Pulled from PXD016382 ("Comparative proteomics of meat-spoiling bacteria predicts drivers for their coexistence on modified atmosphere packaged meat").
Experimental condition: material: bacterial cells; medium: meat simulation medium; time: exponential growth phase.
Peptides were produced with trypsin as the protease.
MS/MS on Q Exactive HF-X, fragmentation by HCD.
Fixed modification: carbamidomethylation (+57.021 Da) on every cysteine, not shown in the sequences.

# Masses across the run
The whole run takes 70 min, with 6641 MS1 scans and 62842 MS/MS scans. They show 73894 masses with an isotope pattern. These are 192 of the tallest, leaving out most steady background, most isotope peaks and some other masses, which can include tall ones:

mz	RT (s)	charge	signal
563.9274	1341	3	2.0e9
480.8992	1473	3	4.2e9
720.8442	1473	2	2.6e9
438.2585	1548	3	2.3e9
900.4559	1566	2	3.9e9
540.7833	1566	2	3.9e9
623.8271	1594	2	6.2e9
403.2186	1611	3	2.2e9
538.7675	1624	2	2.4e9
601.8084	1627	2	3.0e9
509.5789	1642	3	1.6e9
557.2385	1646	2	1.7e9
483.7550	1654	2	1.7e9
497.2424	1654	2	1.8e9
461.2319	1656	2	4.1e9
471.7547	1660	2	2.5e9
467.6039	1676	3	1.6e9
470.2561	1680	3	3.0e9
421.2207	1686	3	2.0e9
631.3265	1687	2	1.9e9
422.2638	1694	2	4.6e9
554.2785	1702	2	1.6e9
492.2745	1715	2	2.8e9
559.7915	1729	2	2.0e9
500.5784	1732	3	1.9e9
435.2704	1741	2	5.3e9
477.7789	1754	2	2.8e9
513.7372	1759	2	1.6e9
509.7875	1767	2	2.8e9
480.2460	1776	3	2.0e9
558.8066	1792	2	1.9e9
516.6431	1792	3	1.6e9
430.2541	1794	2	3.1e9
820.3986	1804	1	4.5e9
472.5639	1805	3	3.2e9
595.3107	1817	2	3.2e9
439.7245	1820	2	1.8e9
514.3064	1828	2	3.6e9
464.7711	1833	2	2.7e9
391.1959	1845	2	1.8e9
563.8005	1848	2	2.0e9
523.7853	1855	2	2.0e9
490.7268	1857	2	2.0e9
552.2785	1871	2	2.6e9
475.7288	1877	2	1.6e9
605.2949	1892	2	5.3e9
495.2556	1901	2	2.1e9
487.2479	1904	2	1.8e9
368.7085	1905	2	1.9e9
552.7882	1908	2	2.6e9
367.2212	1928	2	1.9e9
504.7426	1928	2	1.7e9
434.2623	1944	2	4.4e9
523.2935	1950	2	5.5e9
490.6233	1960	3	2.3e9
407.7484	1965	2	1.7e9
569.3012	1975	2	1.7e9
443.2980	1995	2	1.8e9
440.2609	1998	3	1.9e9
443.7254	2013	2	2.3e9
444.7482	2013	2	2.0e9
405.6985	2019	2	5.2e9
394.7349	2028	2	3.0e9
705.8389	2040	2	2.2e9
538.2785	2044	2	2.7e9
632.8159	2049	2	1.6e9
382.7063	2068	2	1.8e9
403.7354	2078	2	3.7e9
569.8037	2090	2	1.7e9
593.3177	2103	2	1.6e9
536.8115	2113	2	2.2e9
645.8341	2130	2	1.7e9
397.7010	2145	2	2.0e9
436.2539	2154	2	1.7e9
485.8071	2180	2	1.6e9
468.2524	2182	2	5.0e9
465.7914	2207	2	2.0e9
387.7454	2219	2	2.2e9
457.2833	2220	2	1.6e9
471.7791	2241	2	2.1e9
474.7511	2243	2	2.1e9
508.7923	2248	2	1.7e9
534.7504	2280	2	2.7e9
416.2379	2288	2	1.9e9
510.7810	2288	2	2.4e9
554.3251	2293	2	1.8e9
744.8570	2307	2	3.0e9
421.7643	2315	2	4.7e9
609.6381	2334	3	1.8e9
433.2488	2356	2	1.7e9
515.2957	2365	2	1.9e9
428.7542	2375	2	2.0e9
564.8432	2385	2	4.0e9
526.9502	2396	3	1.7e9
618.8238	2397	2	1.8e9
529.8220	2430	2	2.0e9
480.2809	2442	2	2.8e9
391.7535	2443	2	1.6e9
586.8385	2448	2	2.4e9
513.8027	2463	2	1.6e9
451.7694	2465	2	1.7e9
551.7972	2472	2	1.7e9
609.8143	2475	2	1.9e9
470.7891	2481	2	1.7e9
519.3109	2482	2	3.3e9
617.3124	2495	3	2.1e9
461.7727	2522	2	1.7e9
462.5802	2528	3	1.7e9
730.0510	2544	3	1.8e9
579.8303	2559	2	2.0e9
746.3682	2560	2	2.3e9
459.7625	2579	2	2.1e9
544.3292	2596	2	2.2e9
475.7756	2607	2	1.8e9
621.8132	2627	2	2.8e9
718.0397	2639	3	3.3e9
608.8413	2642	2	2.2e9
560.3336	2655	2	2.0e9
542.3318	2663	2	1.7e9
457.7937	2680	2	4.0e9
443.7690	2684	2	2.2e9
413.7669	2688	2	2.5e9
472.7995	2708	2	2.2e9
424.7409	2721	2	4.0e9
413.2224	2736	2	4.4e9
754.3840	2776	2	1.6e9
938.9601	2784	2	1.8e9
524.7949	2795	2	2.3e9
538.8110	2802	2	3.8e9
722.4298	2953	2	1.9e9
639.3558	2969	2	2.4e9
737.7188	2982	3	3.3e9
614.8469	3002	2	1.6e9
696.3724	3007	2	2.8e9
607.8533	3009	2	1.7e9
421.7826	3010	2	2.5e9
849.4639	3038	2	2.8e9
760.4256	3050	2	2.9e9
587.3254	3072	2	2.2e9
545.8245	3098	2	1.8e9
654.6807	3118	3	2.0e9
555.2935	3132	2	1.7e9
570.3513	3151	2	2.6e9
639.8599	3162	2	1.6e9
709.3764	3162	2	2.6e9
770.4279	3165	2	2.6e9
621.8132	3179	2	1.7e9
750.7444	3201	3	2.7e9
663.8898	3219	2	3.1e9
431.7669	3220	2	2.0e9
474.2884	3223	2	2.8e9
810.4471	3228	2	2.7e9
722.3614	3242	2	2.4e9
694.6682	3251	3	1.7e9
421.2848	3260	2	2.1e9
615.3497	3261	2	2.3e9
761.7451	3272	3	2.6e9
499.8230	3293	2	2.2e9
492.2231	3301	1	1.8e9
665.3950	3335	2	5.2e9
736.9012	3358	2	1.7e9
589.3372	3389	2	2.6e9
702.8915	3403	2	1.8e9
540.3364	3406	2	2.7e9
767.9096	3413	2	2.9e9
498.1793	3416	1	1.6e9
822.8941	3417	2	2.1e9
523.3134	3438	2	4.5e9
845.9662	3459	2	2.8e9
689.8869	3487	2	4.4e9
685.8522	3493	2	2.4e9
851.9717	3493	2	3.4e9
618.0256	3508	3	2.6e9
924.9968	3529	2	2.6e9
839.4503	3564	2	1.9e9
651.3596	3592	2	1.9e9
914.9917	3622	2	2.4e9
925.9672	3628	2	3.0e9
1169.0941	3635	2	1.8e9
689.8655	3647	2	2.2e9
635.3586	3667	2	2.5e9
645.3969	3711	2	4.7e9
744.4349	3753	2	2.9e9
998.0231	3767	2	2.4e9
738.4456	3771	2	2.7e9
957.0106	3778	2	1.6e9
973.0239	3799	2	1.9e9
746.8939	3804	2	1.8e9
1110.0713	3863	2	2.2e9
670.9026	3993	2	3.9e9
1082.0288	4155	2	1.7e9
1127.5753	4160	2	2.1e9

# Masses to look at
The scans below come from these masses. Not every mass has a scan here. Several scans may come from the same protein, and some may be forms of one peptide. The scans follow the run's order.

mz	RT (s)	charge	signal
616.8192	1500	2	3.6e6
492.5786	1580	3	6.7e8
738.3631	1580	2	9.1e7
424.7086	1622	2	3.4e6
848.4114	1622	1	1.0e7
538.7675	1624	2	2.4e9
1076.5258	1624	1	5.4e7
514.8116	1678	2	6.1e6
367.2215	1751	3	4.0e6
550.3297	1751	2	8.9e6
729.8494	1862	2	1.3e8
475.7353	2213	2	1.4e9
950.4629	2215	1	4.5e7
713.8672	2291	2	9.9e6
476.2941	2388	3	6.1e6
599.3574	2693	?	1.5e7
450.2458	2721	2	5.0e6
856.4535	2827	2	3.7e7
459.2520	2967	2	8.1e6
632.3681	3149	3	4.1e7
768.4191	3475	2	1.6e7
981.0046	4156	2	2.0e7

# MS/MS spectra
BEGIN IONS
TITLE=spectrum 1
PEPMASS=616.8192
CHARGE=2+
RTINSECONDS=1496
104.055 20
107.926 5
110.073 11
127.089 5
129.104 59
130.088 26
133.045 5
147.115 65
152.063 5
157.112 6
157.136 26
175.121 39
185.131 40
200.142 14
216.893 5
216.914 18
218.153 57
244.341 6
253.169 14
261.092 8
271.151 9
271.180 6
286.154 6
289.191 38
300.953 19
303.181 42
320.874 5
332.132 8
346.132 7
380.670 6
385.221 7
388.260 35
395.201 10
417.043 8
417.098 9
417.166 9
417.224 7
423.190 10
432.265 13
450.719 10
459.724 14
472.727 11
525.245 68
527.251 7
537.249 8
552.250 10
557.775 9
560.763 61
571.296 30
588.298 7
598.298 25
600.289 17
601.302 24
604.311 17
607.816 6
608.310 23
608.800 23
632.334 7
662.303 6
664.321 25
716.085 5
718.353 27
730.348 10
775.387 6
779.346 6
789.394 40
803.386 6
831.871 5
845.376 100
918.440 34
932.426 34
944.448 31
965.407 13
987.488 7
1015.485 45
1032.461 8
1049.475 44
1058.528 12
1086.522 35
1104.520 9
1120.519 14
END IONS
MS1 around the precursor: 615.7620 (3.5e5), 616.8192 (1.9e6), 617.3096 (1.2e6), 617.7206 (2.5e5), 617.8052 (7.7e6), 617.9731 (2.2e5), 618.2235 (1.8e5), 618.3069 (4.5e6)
Proposed peptide: REVTDEDVAAK
Est. probability: 99%
Could also be: none
Interpreted peaks: 129.104 is y1-H2O, 130.088 is y1-NH3, 147.115 is y1, 200.142 is y2-H2O, 218.153 is y2, 271.180 is y3-H2O, 286.154 is b2, 289.191 is y3, 346.132 is int TDE, 385.221 is b3, 388.260 is y4, 423.190 is b7++, 472.727 is b8++, 601.302 is b5, 607.816 is p-H2O++, 608.310 is p-NH3++, 632.334 is y6, 730.348 is b6, 845.376 is b7, 944.448 is b8, 987.488 is a9, 1015.485 is b9, 1058.528 is a10, 1086.522 is b10

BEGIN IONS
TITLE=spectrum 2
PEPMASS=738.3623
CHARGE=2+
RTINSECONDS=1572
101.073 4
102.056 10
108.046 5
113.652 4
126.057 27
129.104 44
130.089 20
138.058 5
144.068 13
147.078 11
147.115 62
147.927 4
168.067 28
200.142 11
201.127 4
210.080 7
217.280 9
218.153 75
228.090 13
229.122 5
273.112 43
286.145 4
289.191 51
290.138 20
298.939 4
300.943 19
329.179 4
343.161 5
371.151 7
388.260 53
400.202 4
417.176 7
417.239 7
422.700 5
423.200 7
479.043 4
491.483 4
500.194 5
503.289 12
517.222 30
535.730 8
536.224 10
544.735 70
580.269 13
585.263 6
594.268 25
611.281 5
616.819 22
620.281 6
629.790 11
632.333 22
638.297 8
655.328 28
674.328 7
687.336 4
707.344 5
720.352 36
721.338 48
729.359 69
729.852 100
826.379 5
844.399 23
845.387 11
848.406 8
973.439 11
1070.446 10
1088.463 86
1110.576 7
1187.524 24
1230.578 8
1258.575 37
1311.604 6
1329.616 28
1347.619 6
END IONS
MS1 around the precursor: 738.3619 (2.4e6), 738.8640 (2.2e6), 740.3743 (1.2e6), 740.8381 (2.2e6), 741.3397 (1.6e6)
Compared with scan 1, the neutral mass is about 243.09 Da heavier. Recurring here: scan 1's y1, y2, y3, y4 and y6. Moved by the same mass, divided by the ion's charge: that scan's b5 to 844.399 (b7 here), b6 to 973.439 (b8 here), b7 to 1088.463 (b9 here), b7++ to 544.735 (b9++ here), b8 to 1187.524 (b10 here).
Proposed peptide: QDREVTDEDVAAK
Est. probability: 99%
Could also be: none
Interpreted peaks: 101.073 is a1, 102.056 is imm. E, 129.104 is y1-H2O, 130.089 is y1-NH3, 147.115 is y1, 200.142 is y2-H2O, 201.127 is y2-NH3, 218.153 is y2, 229.122 is int EV, 286.145 is int DVA, 289.191 is y3, 388.260 is y4, 400.202 is b3, 422.700 is b7++, 503.289 is y5, 535.730 is b9-H2O++, 536.224 is b9-NH3++, 544.735 is b9++, 585.263 is b10-H2O++, 594.268 is b10++, 611.281 is b5-NH3, 616.819 is y11++, 629.790 is b11++, 632.333 is y6, 674.328 is y12++, 729.359 is b6, 729.852 is p-NH3++, 826.379 is b7-H2O, 844.399 is b7, 848.406 is y8, 973.439 is b8, 1070.446 is b9-H2O, 1088.463 is b9, 1187.524 is b10, 1230.578 is a11, 1258.575 is b11, 1311.604 is b12-H2O, 1329.616 is b12

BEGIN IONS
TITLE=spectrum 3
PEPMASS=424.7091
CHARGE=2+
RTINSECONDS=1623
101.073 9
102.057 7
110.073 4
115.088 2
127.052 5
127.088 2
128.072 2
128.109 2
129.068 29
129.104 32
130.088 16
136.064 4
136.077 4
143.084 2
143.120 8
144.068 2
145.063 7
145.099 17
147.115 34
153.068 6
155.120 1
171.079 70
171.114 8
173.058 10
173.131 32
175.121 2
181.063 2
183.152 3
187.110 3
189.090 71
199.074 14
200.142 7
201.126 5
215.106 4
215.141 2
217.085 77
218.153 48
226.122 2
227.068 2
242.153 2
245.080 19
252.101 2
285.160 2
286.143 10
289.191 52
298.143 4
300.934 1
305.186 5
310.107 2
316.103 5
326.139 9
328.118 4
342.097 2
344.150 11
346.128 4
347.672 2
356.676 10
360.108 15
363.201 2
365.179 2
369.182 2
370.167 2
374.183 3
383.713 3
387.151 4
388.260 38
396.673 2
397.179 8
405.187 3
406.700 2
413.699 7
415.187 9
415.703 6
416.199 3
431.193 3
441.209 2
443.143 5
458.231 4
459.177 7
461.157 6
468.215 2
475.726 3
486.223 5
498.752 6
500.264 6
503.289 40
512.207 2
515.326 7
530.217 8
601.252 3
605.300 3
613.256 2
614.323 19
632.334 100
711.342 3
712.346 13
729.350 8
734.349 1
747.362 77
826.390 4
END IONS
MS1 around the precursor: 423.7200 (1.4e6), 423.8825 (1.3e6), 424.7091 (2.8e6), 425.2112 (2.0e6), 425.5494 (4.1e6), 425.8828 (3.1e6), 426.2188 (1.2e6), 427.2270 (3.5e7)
Relative to scan 1, the neutral mass is about 384.22 Da lighter. Shared peaks include scan 1's y1, y2, y3, y4 and y6. Moved by the same mass: that scan's b5 to 217.085 (b2 here), b6 to 346.128 (b3 here), b7 to 461.157 (b4 here).
Proposed peptide: TDEDVAAK
Est. probability: 99%
Could also be: none
Interpreted peaks: 102.057 is imm. E, 115.088 is int AA-CO, 129.104 is y1-H2O, 130.088 is y1-NH3, 143.084 is int AA, 143.120 is int VA-CO, 147.115 is y1, 171.114 is int VA, 187.110 is int DV-CO, 189.090 is a2, 199.074 is b2-H2O, 200.142 is y2-H2O, 201.126 is y2-NH3, 215.106 is int DV, 217.085 is b2, 218.153 is y2, 227.068 is int DE-H2O, 242.153 is int VAA, 245.080 is int DE, 286.143 is int DVA, 289.191 is y3, 326.139 is int EDV-H2O, 328.118 is b3-H2O, 342.097 is int DED-H2O, 344.150 is int EDV, 346.128 is b3, 360.108 is int DED, 365.179 is y7-H2O++, 374.183 is y7++, 388.260 is y4, 415.187 is int EDVA, 415.703 is p-H2O++, 416.199 is p-NH3++, 443.143 is b4-H2O, 459.177 is int DEDV, 461.157 is b4, 503.289 is y5, 613.256 is b6-H2O, 614.323 is y6-H2O, 632.334 is y6, 729.350 is y7-H2O, 747.362 is y7

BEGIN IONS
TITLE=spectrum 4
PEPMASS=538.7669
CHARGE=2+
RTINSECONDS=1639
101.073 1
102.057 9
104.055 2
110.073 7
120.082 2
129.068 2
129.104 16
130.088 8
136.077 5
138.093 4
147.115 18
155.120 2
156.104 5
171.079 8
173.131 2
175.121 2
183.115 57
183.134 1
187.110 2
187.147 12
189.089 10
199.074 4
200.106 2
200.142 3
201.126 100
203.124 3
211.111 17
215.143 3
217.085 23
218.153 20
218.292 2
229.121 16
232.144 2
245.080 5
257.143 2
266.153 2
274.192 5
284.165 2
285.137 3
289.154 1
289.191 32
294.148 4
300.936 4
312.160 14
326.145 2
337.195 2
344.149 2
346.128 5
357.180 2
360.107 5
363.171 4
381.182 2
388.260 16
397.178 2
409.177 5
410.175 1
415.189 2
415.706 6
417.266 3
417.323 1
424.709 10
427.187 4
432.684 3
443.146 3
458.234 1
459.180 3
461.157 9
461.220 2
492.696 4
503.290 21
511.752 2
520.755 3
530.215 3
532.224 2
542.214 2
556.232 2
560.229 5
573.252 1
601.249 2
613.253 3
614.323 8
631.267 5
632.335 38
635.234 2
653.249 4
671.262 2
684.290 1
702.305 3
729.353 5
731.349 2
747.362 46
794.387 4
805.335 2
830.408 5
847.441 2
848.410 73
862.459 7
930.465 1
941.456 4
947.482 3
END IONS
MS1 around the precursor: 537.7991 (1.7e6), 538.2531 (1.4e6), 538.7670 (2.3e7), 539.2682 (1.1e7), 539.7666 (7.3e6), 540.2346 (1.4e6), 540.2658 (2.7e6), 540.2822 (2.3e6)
Compared with scan 1, the neutral mass is about 156.10 Da lighter. Shared peaks include scan 1's y1, y2, y3, y4 and y6. Shifted by that mass: that scan's b3 to 229.121 (b2 here).
Proposed peptide: EVTDEDVAAK
Est. probability: 99%
Could also be: none
Interpreted peaks: 102.057 is a1, 129.104 is y1-H2O, 130.088 is y1-NH3, 147.115 is y1, 189.089 is int TD-CO, 199.074 is int TD-H2O, 200.142 is y2-H2O, 201.126 is a2, 211.111 is b2-H2O, 217.085 is int TD, 218.153 is y2, 229.121 is b2, 245.080 is int DE, 289.191 is y3, 312.160 is b3-H2O, 344.149 is int EDV, 346.128 is int TDE, 357.180 is int DVAA, 360.107 is int DED, 388.260 is y4, 415.189 is int EDVA, 415.706 is y8-H2O++, 424.709 is y8++, 427.187 is b4-H2O, 459.180 is int DEDV, 461.157 is int TDED, 503.290 is y5, 556.232 is b5-H2O, 614.323 is y6-H2O, 632.335 is y6, 671.262 is b6-H2O, 729.353 is y7-H2O, 747.362 is y7, 830.408 is y8-H2O, 848.410 is y8, 947.482 is y9

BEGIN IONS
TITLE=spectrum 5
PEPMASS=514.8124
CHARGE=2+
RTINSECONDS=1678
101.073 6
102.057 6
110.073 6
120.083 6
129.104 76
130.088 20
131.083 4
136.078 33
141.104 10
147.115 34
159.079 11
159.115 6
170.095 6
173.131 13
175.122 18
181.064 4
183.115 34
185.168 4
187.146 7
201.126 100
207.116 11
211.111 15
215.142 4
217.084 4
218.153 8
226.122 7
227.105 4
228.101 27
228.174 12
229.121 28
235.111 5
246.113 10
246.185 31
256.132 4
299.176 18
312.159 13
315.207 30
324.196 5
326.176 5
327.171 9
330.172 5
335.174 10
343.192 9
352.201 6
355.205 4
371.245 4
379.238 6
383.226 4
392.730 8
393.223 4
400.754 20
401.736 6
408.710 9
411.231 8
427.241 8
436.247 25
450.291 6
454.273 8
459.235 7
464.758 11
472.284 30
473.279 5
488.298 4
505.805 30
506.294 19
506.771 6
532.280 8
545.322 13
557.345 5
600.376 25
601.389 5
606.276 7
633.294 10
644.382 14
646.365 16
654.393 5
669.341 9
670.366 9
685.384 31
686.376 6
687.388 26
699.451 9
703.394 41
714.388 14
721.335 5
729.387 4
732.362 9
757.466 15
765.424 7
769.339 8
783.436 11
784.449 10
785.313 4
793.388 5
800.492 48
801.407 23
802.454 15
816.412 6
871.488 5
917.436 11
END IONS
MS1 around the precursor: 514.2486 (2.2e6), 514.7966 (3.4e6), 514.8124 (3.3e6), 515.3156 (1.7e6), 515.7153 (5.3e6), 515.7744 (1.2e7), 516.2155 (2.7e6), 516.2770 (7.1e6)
Proposed peptide: EVTVKPEVK
Est. probability: 99%
Could also be: none
Interpreted peaks: 102.057 is a1, 129.104 is y1-H2O, 130.088 is y1-NH3, 147.115 is y1, 201.126 is a2, 211.111 is b2-H2O, 228.174 is y2-H2O, 229.121 is b2, 246.185 is y2, 312.159 is b3-H2O, 326.176 is int PEV, 330.172 is b3, 355.205 is int KPE, 400.754 is y7++, 411.231 is b4-H2O, 450.291 is y8++, 454.273 is y4-H2O, 472.284 is y4, 505.805 is p-H2O++, 506.294 is p-NH3++, 600.376 is y5, 654.393 is b6, 699.451 is y6, 765.424 is b7-H2O, 783.436 is b7, 800.492 is y7

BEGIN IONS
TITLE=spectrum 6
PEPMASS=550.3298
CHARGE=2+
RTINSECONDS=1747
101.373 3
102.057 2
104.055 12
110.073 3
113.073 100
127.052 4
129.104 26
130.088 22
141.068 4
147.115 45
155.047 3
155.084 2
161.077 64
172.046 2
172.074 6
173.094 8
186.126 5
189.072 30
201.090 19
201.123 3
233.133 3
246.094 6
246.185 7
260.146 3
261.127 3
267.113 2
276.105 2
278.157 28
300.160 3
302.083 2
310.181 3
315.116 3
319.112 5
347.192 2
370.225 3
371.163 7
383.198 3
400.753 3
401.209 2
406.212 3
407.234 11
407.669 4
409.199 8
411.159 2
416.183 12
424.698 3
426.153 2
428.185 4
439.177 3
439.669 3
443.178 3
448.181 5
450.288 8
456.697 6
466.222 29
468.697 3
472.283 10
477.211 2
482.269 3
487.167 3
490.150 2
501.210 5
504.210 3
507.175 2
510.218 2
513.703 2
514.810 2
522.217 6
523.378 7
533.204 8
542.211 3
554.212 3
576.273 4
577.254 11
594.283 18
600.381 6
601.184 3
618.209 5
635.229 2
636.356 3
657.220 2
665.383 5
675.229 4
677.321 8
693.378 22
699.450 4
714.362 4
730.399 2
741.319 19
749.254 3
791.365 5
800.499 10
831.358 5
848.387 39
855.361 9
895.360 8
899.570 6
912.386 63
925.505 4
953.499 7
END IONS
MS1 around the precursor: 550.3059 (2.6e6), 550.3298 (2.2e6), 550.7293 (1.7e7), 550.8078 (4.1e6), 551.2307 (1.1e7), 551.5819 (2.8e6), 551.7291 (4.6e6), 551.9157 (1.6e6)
Relative to scan 5, the neutral mass is about 71.03 Da heavier. The peaks in common include that scan's y1, y2, y4, y5, y6, y7, y7++ and y8++. Moved by the same mass: scan 5's b2 to 300.160 (b3 here), b3 to 401.209 (b4 here).
Proposed peptide: AEVTVKPEVK
Est. probability: 99%
Could also be: none
Interpreted peaks: 102.057 is imm. E, 129.104 is y1-H2O, 130.088 is y1-NH3, 147.115 is y1, 173.094 is a2, 201.090 is b2, 246.185 is y2, 300.160 is b3, 383.198 is b4-H2O, 400.753 is y7++, 401.209 is b4, 450.288 is y8++, 472.283 is y4, 482.269 is b5-H2O, 514.810 is y9++, 600.381 is y5, 699.450 is y6, 800.499 is y7, 899.570 is y8

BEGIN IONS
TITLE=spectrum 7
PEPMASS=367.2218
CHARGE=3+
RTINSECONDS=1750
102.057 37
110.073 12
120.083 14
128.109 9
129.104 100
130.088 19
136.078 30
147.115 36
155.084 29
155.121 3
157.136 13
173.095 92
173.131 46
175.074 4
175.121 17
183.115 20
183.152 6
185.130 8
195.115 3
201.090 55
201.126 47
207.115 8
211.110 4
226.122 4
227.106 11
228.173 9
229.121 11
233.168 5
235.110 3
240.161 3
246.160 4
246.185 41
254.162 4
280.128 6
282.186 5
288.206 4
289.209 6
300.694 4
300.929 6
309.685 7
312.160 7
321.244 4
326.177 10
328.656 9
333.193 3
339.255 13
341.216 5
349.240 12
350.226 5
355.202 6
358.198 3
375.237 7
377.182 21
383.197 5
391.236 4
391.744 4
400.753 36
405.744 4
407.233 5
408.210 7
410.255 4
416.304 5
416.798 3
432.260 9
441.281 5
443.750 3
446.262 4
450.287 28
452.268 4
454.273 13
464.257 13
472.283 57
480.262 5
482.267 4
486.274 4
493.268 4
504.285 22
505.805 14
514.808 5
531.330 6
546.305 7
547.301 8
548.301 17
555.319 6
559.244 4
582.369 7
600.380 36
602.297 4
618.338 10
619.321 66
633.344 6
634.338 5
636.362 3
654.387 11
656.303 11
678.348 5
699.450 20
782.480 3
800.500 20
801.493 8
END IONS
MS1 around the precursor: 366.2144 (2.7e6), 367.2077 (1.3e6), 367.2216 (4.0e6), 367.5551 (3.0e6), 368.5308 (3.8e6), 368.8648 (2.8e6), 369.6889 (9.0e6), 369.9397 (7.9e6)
Same neutral mass as scan 6, at another charge and at about the same time. The peaks in common include that scan's y2, y4, y5, y6, y7, y7++, y8++ and y9++.
Proposed peptide: AEVTVKPEVK
Est. probability: 99%
Could also be: none
Interpreted peaks: 102.057 is imm. E, 129.104 is y1-H2O, 130.088 is y1-NH3, 147.115 is y1, 173.095 is a2, 201.090 is b2, 228.173 is y2-H2O, 246.185 is y2, 300.694 is y5++, 326.177 is int PEV, 350.226 is y6++, 355.202 is int KPE, 358.198 is y3-NH3, 383.197 is b4-H2O, 391.744 is y7-H2O++, 400.753 is y7++, 441.281 is y8-H2O++, 450.287 is y8++, 454.273 is y4-H2O, 472.283 is y4, 482.267 is b5-H2O, 505.805 is y9-H2O++, 514.808 is y9++, 582.369 is y5-H2O, 600.380 is y5, 699.450 is y6, 800.500 is y7

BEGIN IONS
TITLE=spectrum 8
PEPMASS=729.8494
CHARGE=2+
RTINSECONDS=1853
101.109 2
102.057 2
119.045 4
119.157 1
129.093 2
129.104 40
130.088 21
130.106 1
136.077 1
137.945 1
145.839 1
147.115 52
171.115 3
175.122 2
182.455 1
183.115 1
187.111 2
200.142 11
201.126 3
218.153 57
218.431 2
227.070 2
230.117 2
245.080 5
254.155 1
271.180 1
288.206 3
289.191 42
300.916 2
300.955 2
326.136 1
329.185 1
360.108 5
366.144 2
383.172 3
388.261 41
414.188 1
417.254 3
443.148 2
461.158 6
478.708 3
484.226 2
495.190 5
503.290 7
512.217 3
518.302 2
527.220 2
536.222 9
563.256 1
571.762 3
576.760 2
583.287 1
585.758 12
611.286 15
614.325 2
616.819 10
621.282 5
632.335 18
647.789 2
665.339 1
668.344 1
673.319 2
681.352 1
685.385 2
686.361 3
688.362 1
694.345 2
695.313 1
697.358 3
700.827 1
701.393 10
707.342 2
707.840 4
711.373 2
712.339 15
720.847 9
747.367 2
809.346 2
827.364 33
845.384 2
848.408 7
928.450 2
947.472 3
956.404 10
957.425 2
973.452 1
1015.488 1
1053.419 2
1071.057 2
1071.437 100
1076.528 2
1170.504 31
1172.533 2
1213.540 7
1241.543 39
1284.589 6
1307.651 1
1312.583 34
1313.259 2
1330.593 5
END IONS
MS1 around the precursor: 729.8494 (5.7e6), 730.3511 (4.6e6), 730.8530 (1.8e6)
Against scan 2, the neutral mass is about 17.03 Da lighter. Recurring here: that scan's y1, y2, y3, y4, y5, y6, y8 and y11++. Shifted by that mass, divided by the ion's charge: that scan's b3 to 383.172, b6 to 712.339, b7 to 827.364, b7++ to 414.188, b8 to 956.404.
Proposed peptide: (-17.03)-QDREVTDEDVAAK
Est. probability: 99%
Could also be: none
Interpreted peaks: 101.109 is imm. K, 102.057 is imm. E, 129.104 is y1-H2O, 130.088 is y1-NH3, 130.106 is y1-H2O M+1, 147.115 is y1, 171.115 is int VA, 200.142 is y2-H2O, 201.126 is y2-NH3, 218.153 is y2, 227.070 is b2, 245.080 is int DE, 271.180 is y3-H2O, 289.191 is y3, 360.108 is int DED, 366.144 is b3-NH3, 383.172 is b3, 388.261 is y4, 414.188 is b7++, 461.158 is int TDED, 478.708 is b8++, 484.226 is a4, 495.190 is b4-NH3, 503.290 is y5, 512.217 is b4, 527.220 is b9-H2O++, 536.222 is b9++, 583.287 is a5, 585.758 is b10++, 611.286 is b5, 614.325 is y6-H2O, 616.819 is y11++, 621.282 is b11++, 632.335 is y6, 647.789 is b12-H2O++, 695.313 is b6-NH3, 712.339 is b6, 720.847 is p-H2O++, 747.367 is y7, 809.346 is b7-H2O, 827.364 is b7, 848.408 is y8, 956.404 is b8, 1053.419 is b9-H2O, 1071.437 is b9, 1076.528 is y10, 1170.504 is b10, 1241.543 is b11, 1284.589 is a12, 1312.583 is b12

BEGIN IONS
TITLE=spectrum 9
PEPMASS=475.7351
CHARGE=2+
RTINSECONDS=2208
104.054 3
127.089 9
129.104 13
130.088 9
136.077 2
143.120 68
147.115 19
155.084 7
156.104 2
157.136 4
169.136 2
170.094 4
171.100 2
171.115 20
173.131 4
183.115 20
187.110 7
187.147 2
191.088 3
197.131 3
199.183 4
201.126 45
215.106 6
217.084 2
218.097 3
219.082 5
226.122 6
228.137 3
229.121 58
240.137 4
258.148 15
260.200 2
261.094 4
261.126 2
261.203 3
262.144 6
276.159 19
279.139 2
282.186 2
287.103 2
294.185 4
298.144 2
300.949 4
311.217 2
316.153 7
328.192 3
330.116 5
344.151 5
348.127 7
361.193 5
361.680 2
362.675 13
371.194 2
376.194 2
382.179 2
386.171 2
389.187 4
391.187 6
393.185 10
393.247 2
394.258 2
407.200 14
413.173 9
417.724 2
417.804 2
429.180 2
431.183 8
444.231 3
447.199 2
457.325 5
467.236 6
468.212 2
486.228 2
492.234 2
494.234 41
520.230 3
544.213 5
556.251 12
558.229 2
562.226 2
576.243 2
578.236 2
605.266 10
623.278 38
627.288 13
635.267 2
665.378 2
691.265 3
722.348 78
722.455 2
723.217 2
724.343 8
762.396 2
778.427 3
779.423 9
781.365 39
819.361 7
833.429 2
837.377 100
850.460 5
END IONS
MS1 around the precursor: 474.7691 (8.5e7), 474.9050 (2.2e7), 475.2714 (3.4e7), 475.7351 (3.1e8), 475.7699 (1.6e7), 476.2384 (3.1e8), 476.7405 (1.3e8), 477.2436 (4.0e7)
Proposed peptide: IDVESMEK
Est. probability: 99%
Could also be: none
Interpreted peaks: 104.054 is imm. M, 129.104 is y1-H2O, 130.088 is y1-NH3, 147.115 is y1, 187.110 is int DV-CO, 191.088 is int SM-CO, 201.126 is a2, 215.106 is int DV, 217.084 is int ES, 219.082 is int SM, 229.121 is b2, 258.148 is y2-H2O, 261.094 is int ME, 276.159 is y2, 298.144 is int VES-H2O, 316.153 is int VES, 328.192 is b3, 330.116 is int ESM-H2O, 344.151 is int DVE, 348.127 is int ESM, 361.680 is y6++, 389.187 is y3-H2O, 407.200 is y3, 431.183 is int DVES, 447.199 is int VESM, 494.234 is y4, 605.266 is y5-H2O, 623.278 is y5, 722.348 is y6, 819.361 is y7-H2O, 837.377 is y7
Likely co-fragmented peptide: GIGPAYMDK (2+, m/z 476.24): 171.115 is b2, 228.137 is b3, 262.144 is y2, 393.185 is y3, 556.251 is y4, 627.288 is y5, 724.343 is y6, 781.365 is y7

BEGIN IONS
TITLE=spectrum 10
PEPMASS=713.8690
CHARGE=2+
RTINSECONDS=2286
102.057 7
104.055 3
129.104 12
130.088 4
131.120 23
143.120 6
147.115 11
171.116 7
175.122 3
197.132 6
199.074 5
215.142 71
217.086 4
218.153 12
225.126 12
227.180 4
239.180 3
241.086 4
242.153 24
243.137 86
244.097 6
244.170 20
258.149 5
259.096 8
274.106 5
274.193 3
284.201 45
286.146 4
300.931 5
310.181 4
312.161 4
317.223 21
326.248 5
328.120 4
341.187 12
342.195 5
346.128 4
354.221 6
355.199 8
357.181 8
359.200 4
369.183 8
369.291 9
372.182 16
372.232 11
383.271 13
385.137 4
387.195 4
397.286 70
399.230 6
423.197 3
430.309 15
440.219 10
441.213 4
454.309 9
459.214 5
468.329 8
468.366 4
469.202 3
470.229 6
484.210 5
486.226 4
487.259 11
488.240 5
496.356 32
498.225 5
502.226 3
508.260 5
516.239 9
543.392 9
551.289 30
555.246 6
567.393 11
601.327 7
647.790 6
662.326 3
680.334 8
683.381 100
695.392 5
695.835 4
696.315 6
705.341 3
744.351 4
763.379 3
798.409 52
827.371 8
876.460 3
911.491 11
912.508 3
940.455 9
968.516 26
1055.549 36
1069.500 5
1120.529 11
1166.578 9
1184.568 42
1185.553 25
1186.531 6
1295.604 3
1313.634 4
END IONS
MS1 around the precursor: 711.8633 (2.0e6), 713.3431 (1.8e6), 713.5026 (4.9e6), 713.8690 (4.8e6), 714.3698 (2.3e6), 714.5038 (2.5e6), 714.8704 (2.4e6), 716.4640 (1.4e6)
Proposed peptide: LEESGIDPVDQPK
Est. probability: 99%
Could also be: none
Interpreted peaks: 102.057 is imm. E, 129.104 is y1-H2O, 130.088 is y1-NH3, 143.120 is int GI-CO, 147.115 is y1, 171.116 is int GI, 197.132 is int PV, 199.074 is int ES-H2O, 215.142 is a2, 217.086 is int ES, 225.126 is b2-H2O, 241.086 is int EE-H2O, 243.137 is b2, 244.097 is int DQ, 244.170 is y2, 258.149 is int SGI, 259.096 is int EE, 274.106 is int ESG, 286.146 is int GID, 312.161 is int DPV, 328.120 is int EES-H2O, 342.195 is y6++, 346.128 is int EES, 354.221 is y3-H2O, 355.199 is y3-NH3, 372.182 is b3, 372.232 is y3, 387.195 is int ESGI, 440.219 is int PVDQ, 459.214 is b4, 470.229 is y4-NH3, 487.259 is y4, 488.240 is a5, 498.225 is b5-H2O, 516.239 is b5, 683.381 is y6, 744.351 is b7, 798.409 is y7, 911.491 is y8, 968.516 is y9, 1055.549 is y10, 1166.578 is y11-H2O, 1313.634 is y12

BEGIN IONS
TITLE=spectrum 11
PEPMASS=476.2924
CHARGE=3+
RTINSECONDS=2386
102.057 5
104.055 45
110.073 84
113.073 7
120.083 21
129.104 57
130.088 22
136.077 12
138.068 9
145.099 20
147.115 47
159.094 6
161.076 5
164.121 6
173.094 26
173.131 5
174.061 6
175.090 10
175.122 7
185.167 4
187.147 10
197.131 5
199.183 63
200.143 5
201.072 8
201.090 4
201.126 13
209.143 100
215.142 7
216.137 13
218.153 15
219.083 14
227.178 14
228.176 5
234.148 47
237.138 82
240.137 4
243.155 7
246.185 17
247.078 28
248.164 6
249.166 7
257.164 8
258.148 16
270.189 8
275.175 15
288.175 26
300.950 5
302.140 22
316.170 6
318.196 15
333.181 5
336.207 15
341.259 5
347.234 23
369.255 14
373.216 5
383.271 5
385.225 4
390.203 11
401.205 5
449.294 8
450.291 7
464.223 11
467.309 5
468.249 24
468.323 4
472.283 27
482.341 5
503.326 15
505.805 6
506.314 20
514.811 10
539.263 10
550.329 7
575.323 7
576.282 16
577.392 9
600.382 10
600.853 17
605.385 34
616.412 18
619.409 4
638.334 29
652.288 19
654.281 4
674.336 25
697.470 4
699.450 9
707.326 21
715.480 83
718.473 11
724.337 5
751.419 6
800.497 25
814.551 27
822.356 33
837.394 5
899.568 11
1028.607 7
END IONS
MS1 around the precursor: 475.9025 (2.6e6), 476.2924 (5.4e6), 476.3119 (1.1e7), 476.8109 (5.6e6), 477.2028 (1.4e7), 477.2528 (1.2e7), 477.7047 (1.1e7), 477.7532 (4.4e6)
Compared with scan 6, the neutral mass is about 327.21 Da heavier. Shared peaks include scan 6's y2, y4, y5, y6, y7, y8, y8++ and y9++.
Proposed peptide: IITAEVTVKPEVK
Est. probability: 99%
Could also be: none
Interpreted peaks: 102.057 is imm. E, 129.104 is y1-H2O, 130.088 is y1-NH3, 147.115 is y1, 199.183 is a2, 227.178 is b2, 228.176 is y2-H2O, 246.185 is y2, 450.291 is y8++, 472.283 is y4, 505.805 is y9-H2O++, 514.811 is y9++, 550.329 is y10++, 600.382 is y5, 600.853 is y11++, 699.450 is y6, 800.497 is y7, 899.568 is y8, 1028.607 is y9

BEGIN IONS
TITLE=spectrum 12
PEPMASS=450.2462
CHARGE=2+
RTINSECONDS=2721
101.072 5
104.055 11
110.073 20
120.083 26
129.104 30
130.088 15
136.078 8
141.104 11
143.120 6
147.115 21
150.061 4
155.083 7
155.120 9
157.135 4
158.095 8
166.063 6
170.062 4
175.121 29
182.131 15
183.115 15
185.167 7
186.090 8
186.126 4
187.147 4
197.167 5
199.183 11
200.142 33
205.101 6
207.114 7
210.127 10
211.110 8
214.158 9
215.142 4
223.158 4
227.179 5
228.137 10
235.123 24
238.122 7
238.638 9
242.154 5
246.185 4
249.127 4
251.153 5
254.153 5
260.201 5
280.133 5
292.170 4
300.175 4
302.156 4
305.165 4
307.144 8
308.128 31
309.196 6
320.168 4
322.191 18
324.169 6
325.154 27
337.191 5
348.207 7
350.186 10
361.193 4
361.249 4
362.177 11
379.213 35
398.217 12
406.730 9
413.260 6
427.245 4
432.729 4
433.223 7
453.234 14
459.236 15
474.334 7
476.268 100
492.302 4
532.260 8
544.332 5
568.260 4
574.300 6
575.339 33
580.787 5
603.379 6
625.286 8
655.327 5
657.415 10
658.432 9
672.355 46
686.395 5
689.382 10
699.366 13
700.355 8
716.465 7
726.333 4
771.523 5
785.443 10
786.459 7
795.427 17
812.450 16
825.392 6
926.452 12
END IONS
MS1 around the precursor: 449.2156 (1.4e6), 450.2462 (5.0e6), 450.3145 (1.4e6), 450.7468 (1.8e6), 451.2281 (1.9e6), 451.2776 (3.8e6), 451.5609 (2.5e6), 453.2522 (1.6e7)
Proposed peptide: NLD(-18.01)VPGFR
Est. probability: 90%
Could also be: none
Interpreted peaks: 120.083 is imm. F, 155.083 is int PG, 158.095 is y1-NH3, 175.121 is y1, 200.142 is a2, 205.101 is int GF, 210.127 is b2-H2O, 211.110 is b2-NH3, 228.137 is b2, 238.638 is y4++, 254.153 is int VPG, 302.156 is int PGF, 305.165 is y2-NH3, 307.144 is b3-H2O, 308.128 is b3-NH3, 322.191 is y2, 325.154 is b3, 379.213 is y3, 476.268 is y4, 575.339 is y5, 655.327 is y6-NH3, 672.355 is y6, 785.443 is y7

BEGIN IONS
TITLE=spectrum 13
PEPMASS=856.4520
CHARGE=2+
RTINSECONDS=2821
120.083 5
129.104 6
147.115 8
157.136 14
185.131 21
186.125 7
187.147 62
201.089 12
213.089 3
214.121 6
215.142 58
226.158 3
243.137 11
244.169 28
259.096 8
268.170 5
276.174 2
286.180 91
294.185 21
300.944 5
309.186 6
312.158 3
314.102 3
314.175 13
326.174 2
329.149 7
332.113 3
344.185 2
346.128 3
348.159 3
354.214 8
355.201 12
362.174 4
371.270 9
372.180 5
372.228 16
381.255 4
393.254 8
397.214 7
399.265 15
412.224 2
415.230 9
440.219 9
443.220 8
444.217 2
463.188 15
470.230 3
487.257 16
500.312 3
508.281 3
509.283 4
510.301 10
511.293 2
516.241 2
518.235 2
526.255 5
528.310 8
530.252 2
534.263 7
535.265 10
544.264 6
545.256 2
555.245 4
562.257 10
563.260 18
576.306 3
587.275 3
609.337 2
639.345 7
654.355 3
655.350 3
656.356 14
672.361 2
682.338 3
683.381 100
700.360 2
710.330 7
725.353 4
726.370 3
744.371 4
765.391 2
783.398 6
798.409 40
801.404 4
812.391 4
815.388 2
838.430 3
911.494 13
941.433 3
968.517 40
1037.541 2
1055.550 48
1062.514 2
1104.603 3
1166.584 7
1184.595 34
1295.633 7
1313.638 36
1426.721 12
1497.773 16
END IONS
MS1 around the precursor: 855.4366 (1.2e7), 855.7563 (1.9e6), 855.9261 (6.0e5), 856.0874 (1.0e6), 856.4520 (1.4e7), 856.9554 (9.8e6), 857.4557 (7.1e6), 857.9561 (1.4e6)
Against scan 10, this peptide measures about 285.17 Da heavier. The peaks in common include scan 10's y3, y4, y6, y7, y8, y9, y10 and y12. Shifted by that mass: scan 10's b2 to 528.310 (b5 here), b5 to 801.404 (b8 here).
Proposed peptide: TIALEESGIDPVDQPK
Est. probability: 99%
Could also be: none
Interpreted peaks: 129.104 is y1-H2O, 147.115 is y1, 157.136 is int IA-CO, 185.131 is int IA, 187.147 is a2, 213.089 is int DP, 215.142 is b2, 226.158 is y2-H2O, 243.137 is int LE, 244.169 is y2, 259.096 is int EE, 268.170 is b3-H2O, 286.180 is b3, 312.158 is int DPV, 314.175 is int ALE, 326.174 is int IDP, 346.128 is int EES, 355.201 is y3-NH3, 371.270 is a4, 372.180 is int LEE, 372.228 is y3, 381.255 is b4-H2O, 399.265 is b4, 440.219 is int PVDQ, 443.220 is int ALEE, 470.230 is y4-NH3, 487.257 is y4, 500.312 is a5, 510.301 is b5-H2O, 528.310 is b5, 639.345 is b6-H2O, 683.381 is y6, 726.370 is b7-H2O, 783.398 is b8-H2O, 798.409 is y7, 801.404 is b8, 911.494 is y8, 968.517 is y9, 1037.541 is y10-H2O, 1055.550 is y10, 1166.584 is y11-H2O, 1184.595 is y11, 1295.633 is y12-H2O, 1313.638 is y12, 1426.721 is y13, 1497.773 is y14

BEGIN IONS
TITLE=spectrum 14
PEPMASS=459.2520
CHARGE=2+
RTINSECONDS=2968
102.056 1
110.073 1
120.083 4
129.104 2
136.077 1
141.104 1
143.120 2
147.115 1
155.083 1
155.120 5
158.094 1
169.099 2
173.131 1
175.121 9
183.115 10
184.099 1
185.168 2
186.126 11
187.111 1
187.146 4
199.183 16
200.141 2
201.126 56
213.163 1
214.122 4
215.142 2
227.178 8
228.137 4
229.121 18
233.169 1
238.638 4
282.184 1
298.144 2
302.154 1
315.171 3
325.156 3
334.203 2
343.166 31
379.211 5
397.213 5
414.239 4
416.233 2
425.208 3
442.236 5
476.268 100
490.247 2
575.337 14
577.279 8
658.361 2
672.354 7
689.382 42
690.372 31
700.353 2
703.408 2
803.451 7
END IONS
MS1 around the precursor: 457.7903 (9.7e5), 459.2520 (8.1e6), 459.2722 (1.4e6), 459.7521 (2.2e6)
Relative to scan 12, the neutral mass is about 18.01 Da heavier. Shared peaks include that scan's b2, y1, y3, y4, y4++ and y5. Moved by the same mass: that scan's b3 to 343.166, y6 to 690.372, y7 to 803.451.
Proposed peptide: NLDVPGFR
Est. probability: 99%
Could also be: none
Interpreted peaks: 120.083 is imm. F, 155.083 is int PG, 158.094 is y1-NH3, 175.121 is y1, 200.141 is a2, 201.126 is int LD-CO, 228.137 is b2, 229.121 is int LD, 238.638 is y4++, 302.154 is int PGF, 315.171 is a3, 325.156 is b3-H2O, 343.166 is b3, 379.211 is y3, 414.239 is a4, 425.208 is b4-NH3, 442.236 is b4, 476.268 is y4, 575.337 is y5, 672.354 is y6-H2O, 690.372 is y6, 803.451 is y7

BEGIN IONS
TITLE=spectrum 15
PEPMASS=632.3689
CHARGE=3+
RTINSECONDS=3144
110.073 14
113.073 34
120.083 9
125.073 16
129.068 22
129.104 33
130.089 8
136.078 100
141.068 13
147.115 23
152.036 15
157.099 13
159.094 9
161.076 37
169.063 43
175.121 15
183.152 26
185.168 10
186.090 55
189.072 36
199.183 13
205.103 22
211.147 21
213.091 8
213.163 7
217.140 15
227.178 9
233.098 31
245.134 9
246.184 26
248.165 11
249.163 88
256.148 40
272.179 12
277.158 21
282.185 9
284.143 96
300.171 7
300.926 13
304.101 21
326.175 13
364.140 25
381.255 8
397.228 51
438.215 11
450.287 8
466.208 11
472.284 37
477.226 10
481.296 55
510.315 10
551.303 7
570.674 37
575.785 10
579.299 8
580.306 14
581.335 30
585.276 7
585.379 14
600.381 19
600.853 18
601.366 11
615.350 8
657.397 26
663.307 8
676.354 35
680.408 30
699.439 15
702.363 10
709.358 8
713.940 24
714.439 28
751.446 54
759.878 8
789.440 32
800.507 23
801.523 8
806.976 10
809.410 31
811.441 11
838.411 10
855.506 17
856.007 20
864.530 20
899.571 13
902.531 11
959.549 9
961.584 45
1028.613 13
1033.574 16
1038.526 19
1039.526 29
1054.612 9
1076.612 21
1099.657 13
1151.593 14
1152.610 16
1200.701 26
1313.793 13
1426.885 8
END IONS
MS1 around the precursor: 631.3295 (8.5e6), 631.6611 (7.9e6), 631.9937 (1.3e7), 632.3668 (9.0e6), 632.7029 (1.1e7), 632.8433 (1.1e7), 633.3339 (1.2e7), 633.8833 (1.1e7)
Compared with scan 11, the neutral mass is about 468.23 Da heavier. Shared peaks include that scan's y2, y4, y5, y7, y8, y8++, y9 and y11++.
Proposed peptide: GQPWIITAEVTVKPEVK
Est. probability: 99%
Could also be: none
Interpreted peaks: 129.104 is y1-H2O, 130.089 is y1-NH3, 147.115 is y1, 159.094 is imm. W, 169.063 is b2-NH3, 186.090 is b2, 246.184 is y2, 450.287 is y8++, 472.284 is y4, 570.674 is y15+++, 600.381 is y5, 600.853 is y11++, 657.397 is y12++, 713.940 is y13++, 714.439 is y13++ M+1, 800.507 is y7, 806.976 is y14++, 855.506 is y15++, 856.007 is y15++ M+1, 899.571 is y8, 1028.613 is y9, 1099.657 is y10, 1200.701 is y11, 1313.793 is y12, 1426.885 is y13
Likely co-fragmented peptide: TMMIIGMGQVGK (2+, m/z 633.33): 233.098 is b2, 364.140 is b3, 477.226 is b4, 676.354 is y7, 789.440 is y8, 902.531 is y9, 1033.574 is y10

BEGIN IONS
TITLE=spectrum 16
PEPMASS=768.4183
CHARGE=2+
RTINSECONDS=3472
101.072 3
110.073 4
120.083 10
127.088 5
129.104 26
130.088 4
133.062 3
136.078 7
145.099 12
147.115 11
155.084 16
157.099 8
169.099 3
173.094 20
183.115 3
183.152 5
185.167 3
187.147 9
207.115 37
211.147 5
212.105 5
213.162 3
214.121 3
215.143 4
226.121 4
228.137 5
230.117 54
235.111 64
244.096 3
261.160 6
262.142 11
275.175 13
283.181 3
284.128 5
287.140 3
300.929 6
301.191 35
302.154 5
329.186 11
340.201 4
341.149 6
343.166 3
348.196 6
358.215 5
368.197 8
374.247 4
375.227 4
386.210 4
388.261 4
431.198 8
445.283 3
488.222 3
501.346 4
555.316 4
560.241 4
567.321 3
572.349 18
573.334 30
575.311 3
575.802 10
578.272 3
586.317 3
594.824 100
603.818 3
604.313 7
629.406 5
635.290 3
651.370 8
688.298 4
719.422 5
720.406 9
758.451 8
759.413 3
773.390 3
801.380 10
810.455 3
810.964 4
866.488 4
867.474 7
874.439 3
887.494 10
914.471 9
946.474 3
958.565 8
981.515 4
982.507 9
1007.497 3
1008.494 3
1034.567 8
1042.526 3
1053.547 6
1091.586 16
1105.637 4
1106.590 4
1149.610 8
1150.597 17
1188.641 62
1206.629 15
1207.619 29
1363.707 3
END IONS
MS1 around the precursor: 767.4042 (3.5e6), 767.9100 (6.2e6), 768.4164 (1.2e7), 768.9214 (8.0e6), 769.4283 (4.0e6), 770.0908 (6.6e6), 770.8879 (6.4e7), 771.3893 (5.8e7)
Proposed peptide: SFIPGFEEQLIGAK
Est. probability: 99%
Could also be: none
Interpreted peaks: 101.072 is imm. Q, 120.083 is imm. F, 129.104 is y1-H2O, 130.088 is y1-NH3, 147.115 is y1, 207.115 is a2, 235.111 is b2, 275.175 is y3, 302.154 is int PGF, 348.196 is b3, 358.215 is int FIP, 388.261 is y4, 431.198 is int PGFE, 501.346 is y5, 560.241 is int PGFEE, 586.317 is y11-NH3++, 594.824 is y11++, 629.406 is y6, 651.370 is y12++, 688.298 is int PGFEEQ, 758.451 is y7, 759.413 is p-H2O++, 887.494 is y8, 1034.567 is y9, 1091.586 is y10, 1188.641 is y11

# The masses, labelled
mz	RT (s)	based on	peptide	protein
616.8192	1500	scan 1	REVTDEDVAAK	tig
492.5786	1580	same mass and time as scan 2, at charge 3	QDREVTDEDVAAK	tig
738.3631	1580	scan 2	QDREVTDEDVAAK	tig
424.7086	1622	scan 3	TDEDVAAK	tig
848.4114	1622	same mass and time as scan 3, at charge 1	TDEDVAAK	tig
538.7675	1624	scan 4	EVTDEDVAAK	tig
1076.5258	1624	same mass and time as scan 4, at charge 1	EVTDEDVAAK	tig
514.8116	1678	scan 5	EVTVKPEVK	tig
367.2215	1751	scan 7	AEVTVKPEVK	tig
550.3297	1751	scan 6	AEVTVKPEVK	tig
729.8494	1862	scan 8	(-17.03)-QDREVTDEDVAAK	tig
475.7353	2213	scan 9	IDVESMEK	tig
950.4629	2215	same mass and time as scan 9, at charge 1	IDVESMEK	tig
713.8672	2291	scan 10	LEESGIDPVDQPK	tig
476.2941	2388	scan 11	IITAEVTVKPEVK	tig
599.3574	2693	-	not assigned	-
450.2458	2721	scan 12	NLD(-18.01)VPGFR	tig (or a close relative)
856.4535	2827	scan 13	TIALEESGIDPVDQPK	tig
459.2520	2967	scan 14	NLDVPGFR	tig (or a close relative)
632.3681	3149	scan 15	GQPWIITAEVTVKPEVK	tig
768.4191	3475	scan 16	SFIPGFEEQLIGAK	a variant or close relative of tig
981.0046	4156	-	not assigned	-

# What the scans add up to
- Scans 1, 2, 3, 4, 5, 6, 7, 8, 9, 10, 11, 12, 13, 14, 15 and 16: 13 peptides of Trigger factor (tig, A0AAW9JRS1) or of its close relatives.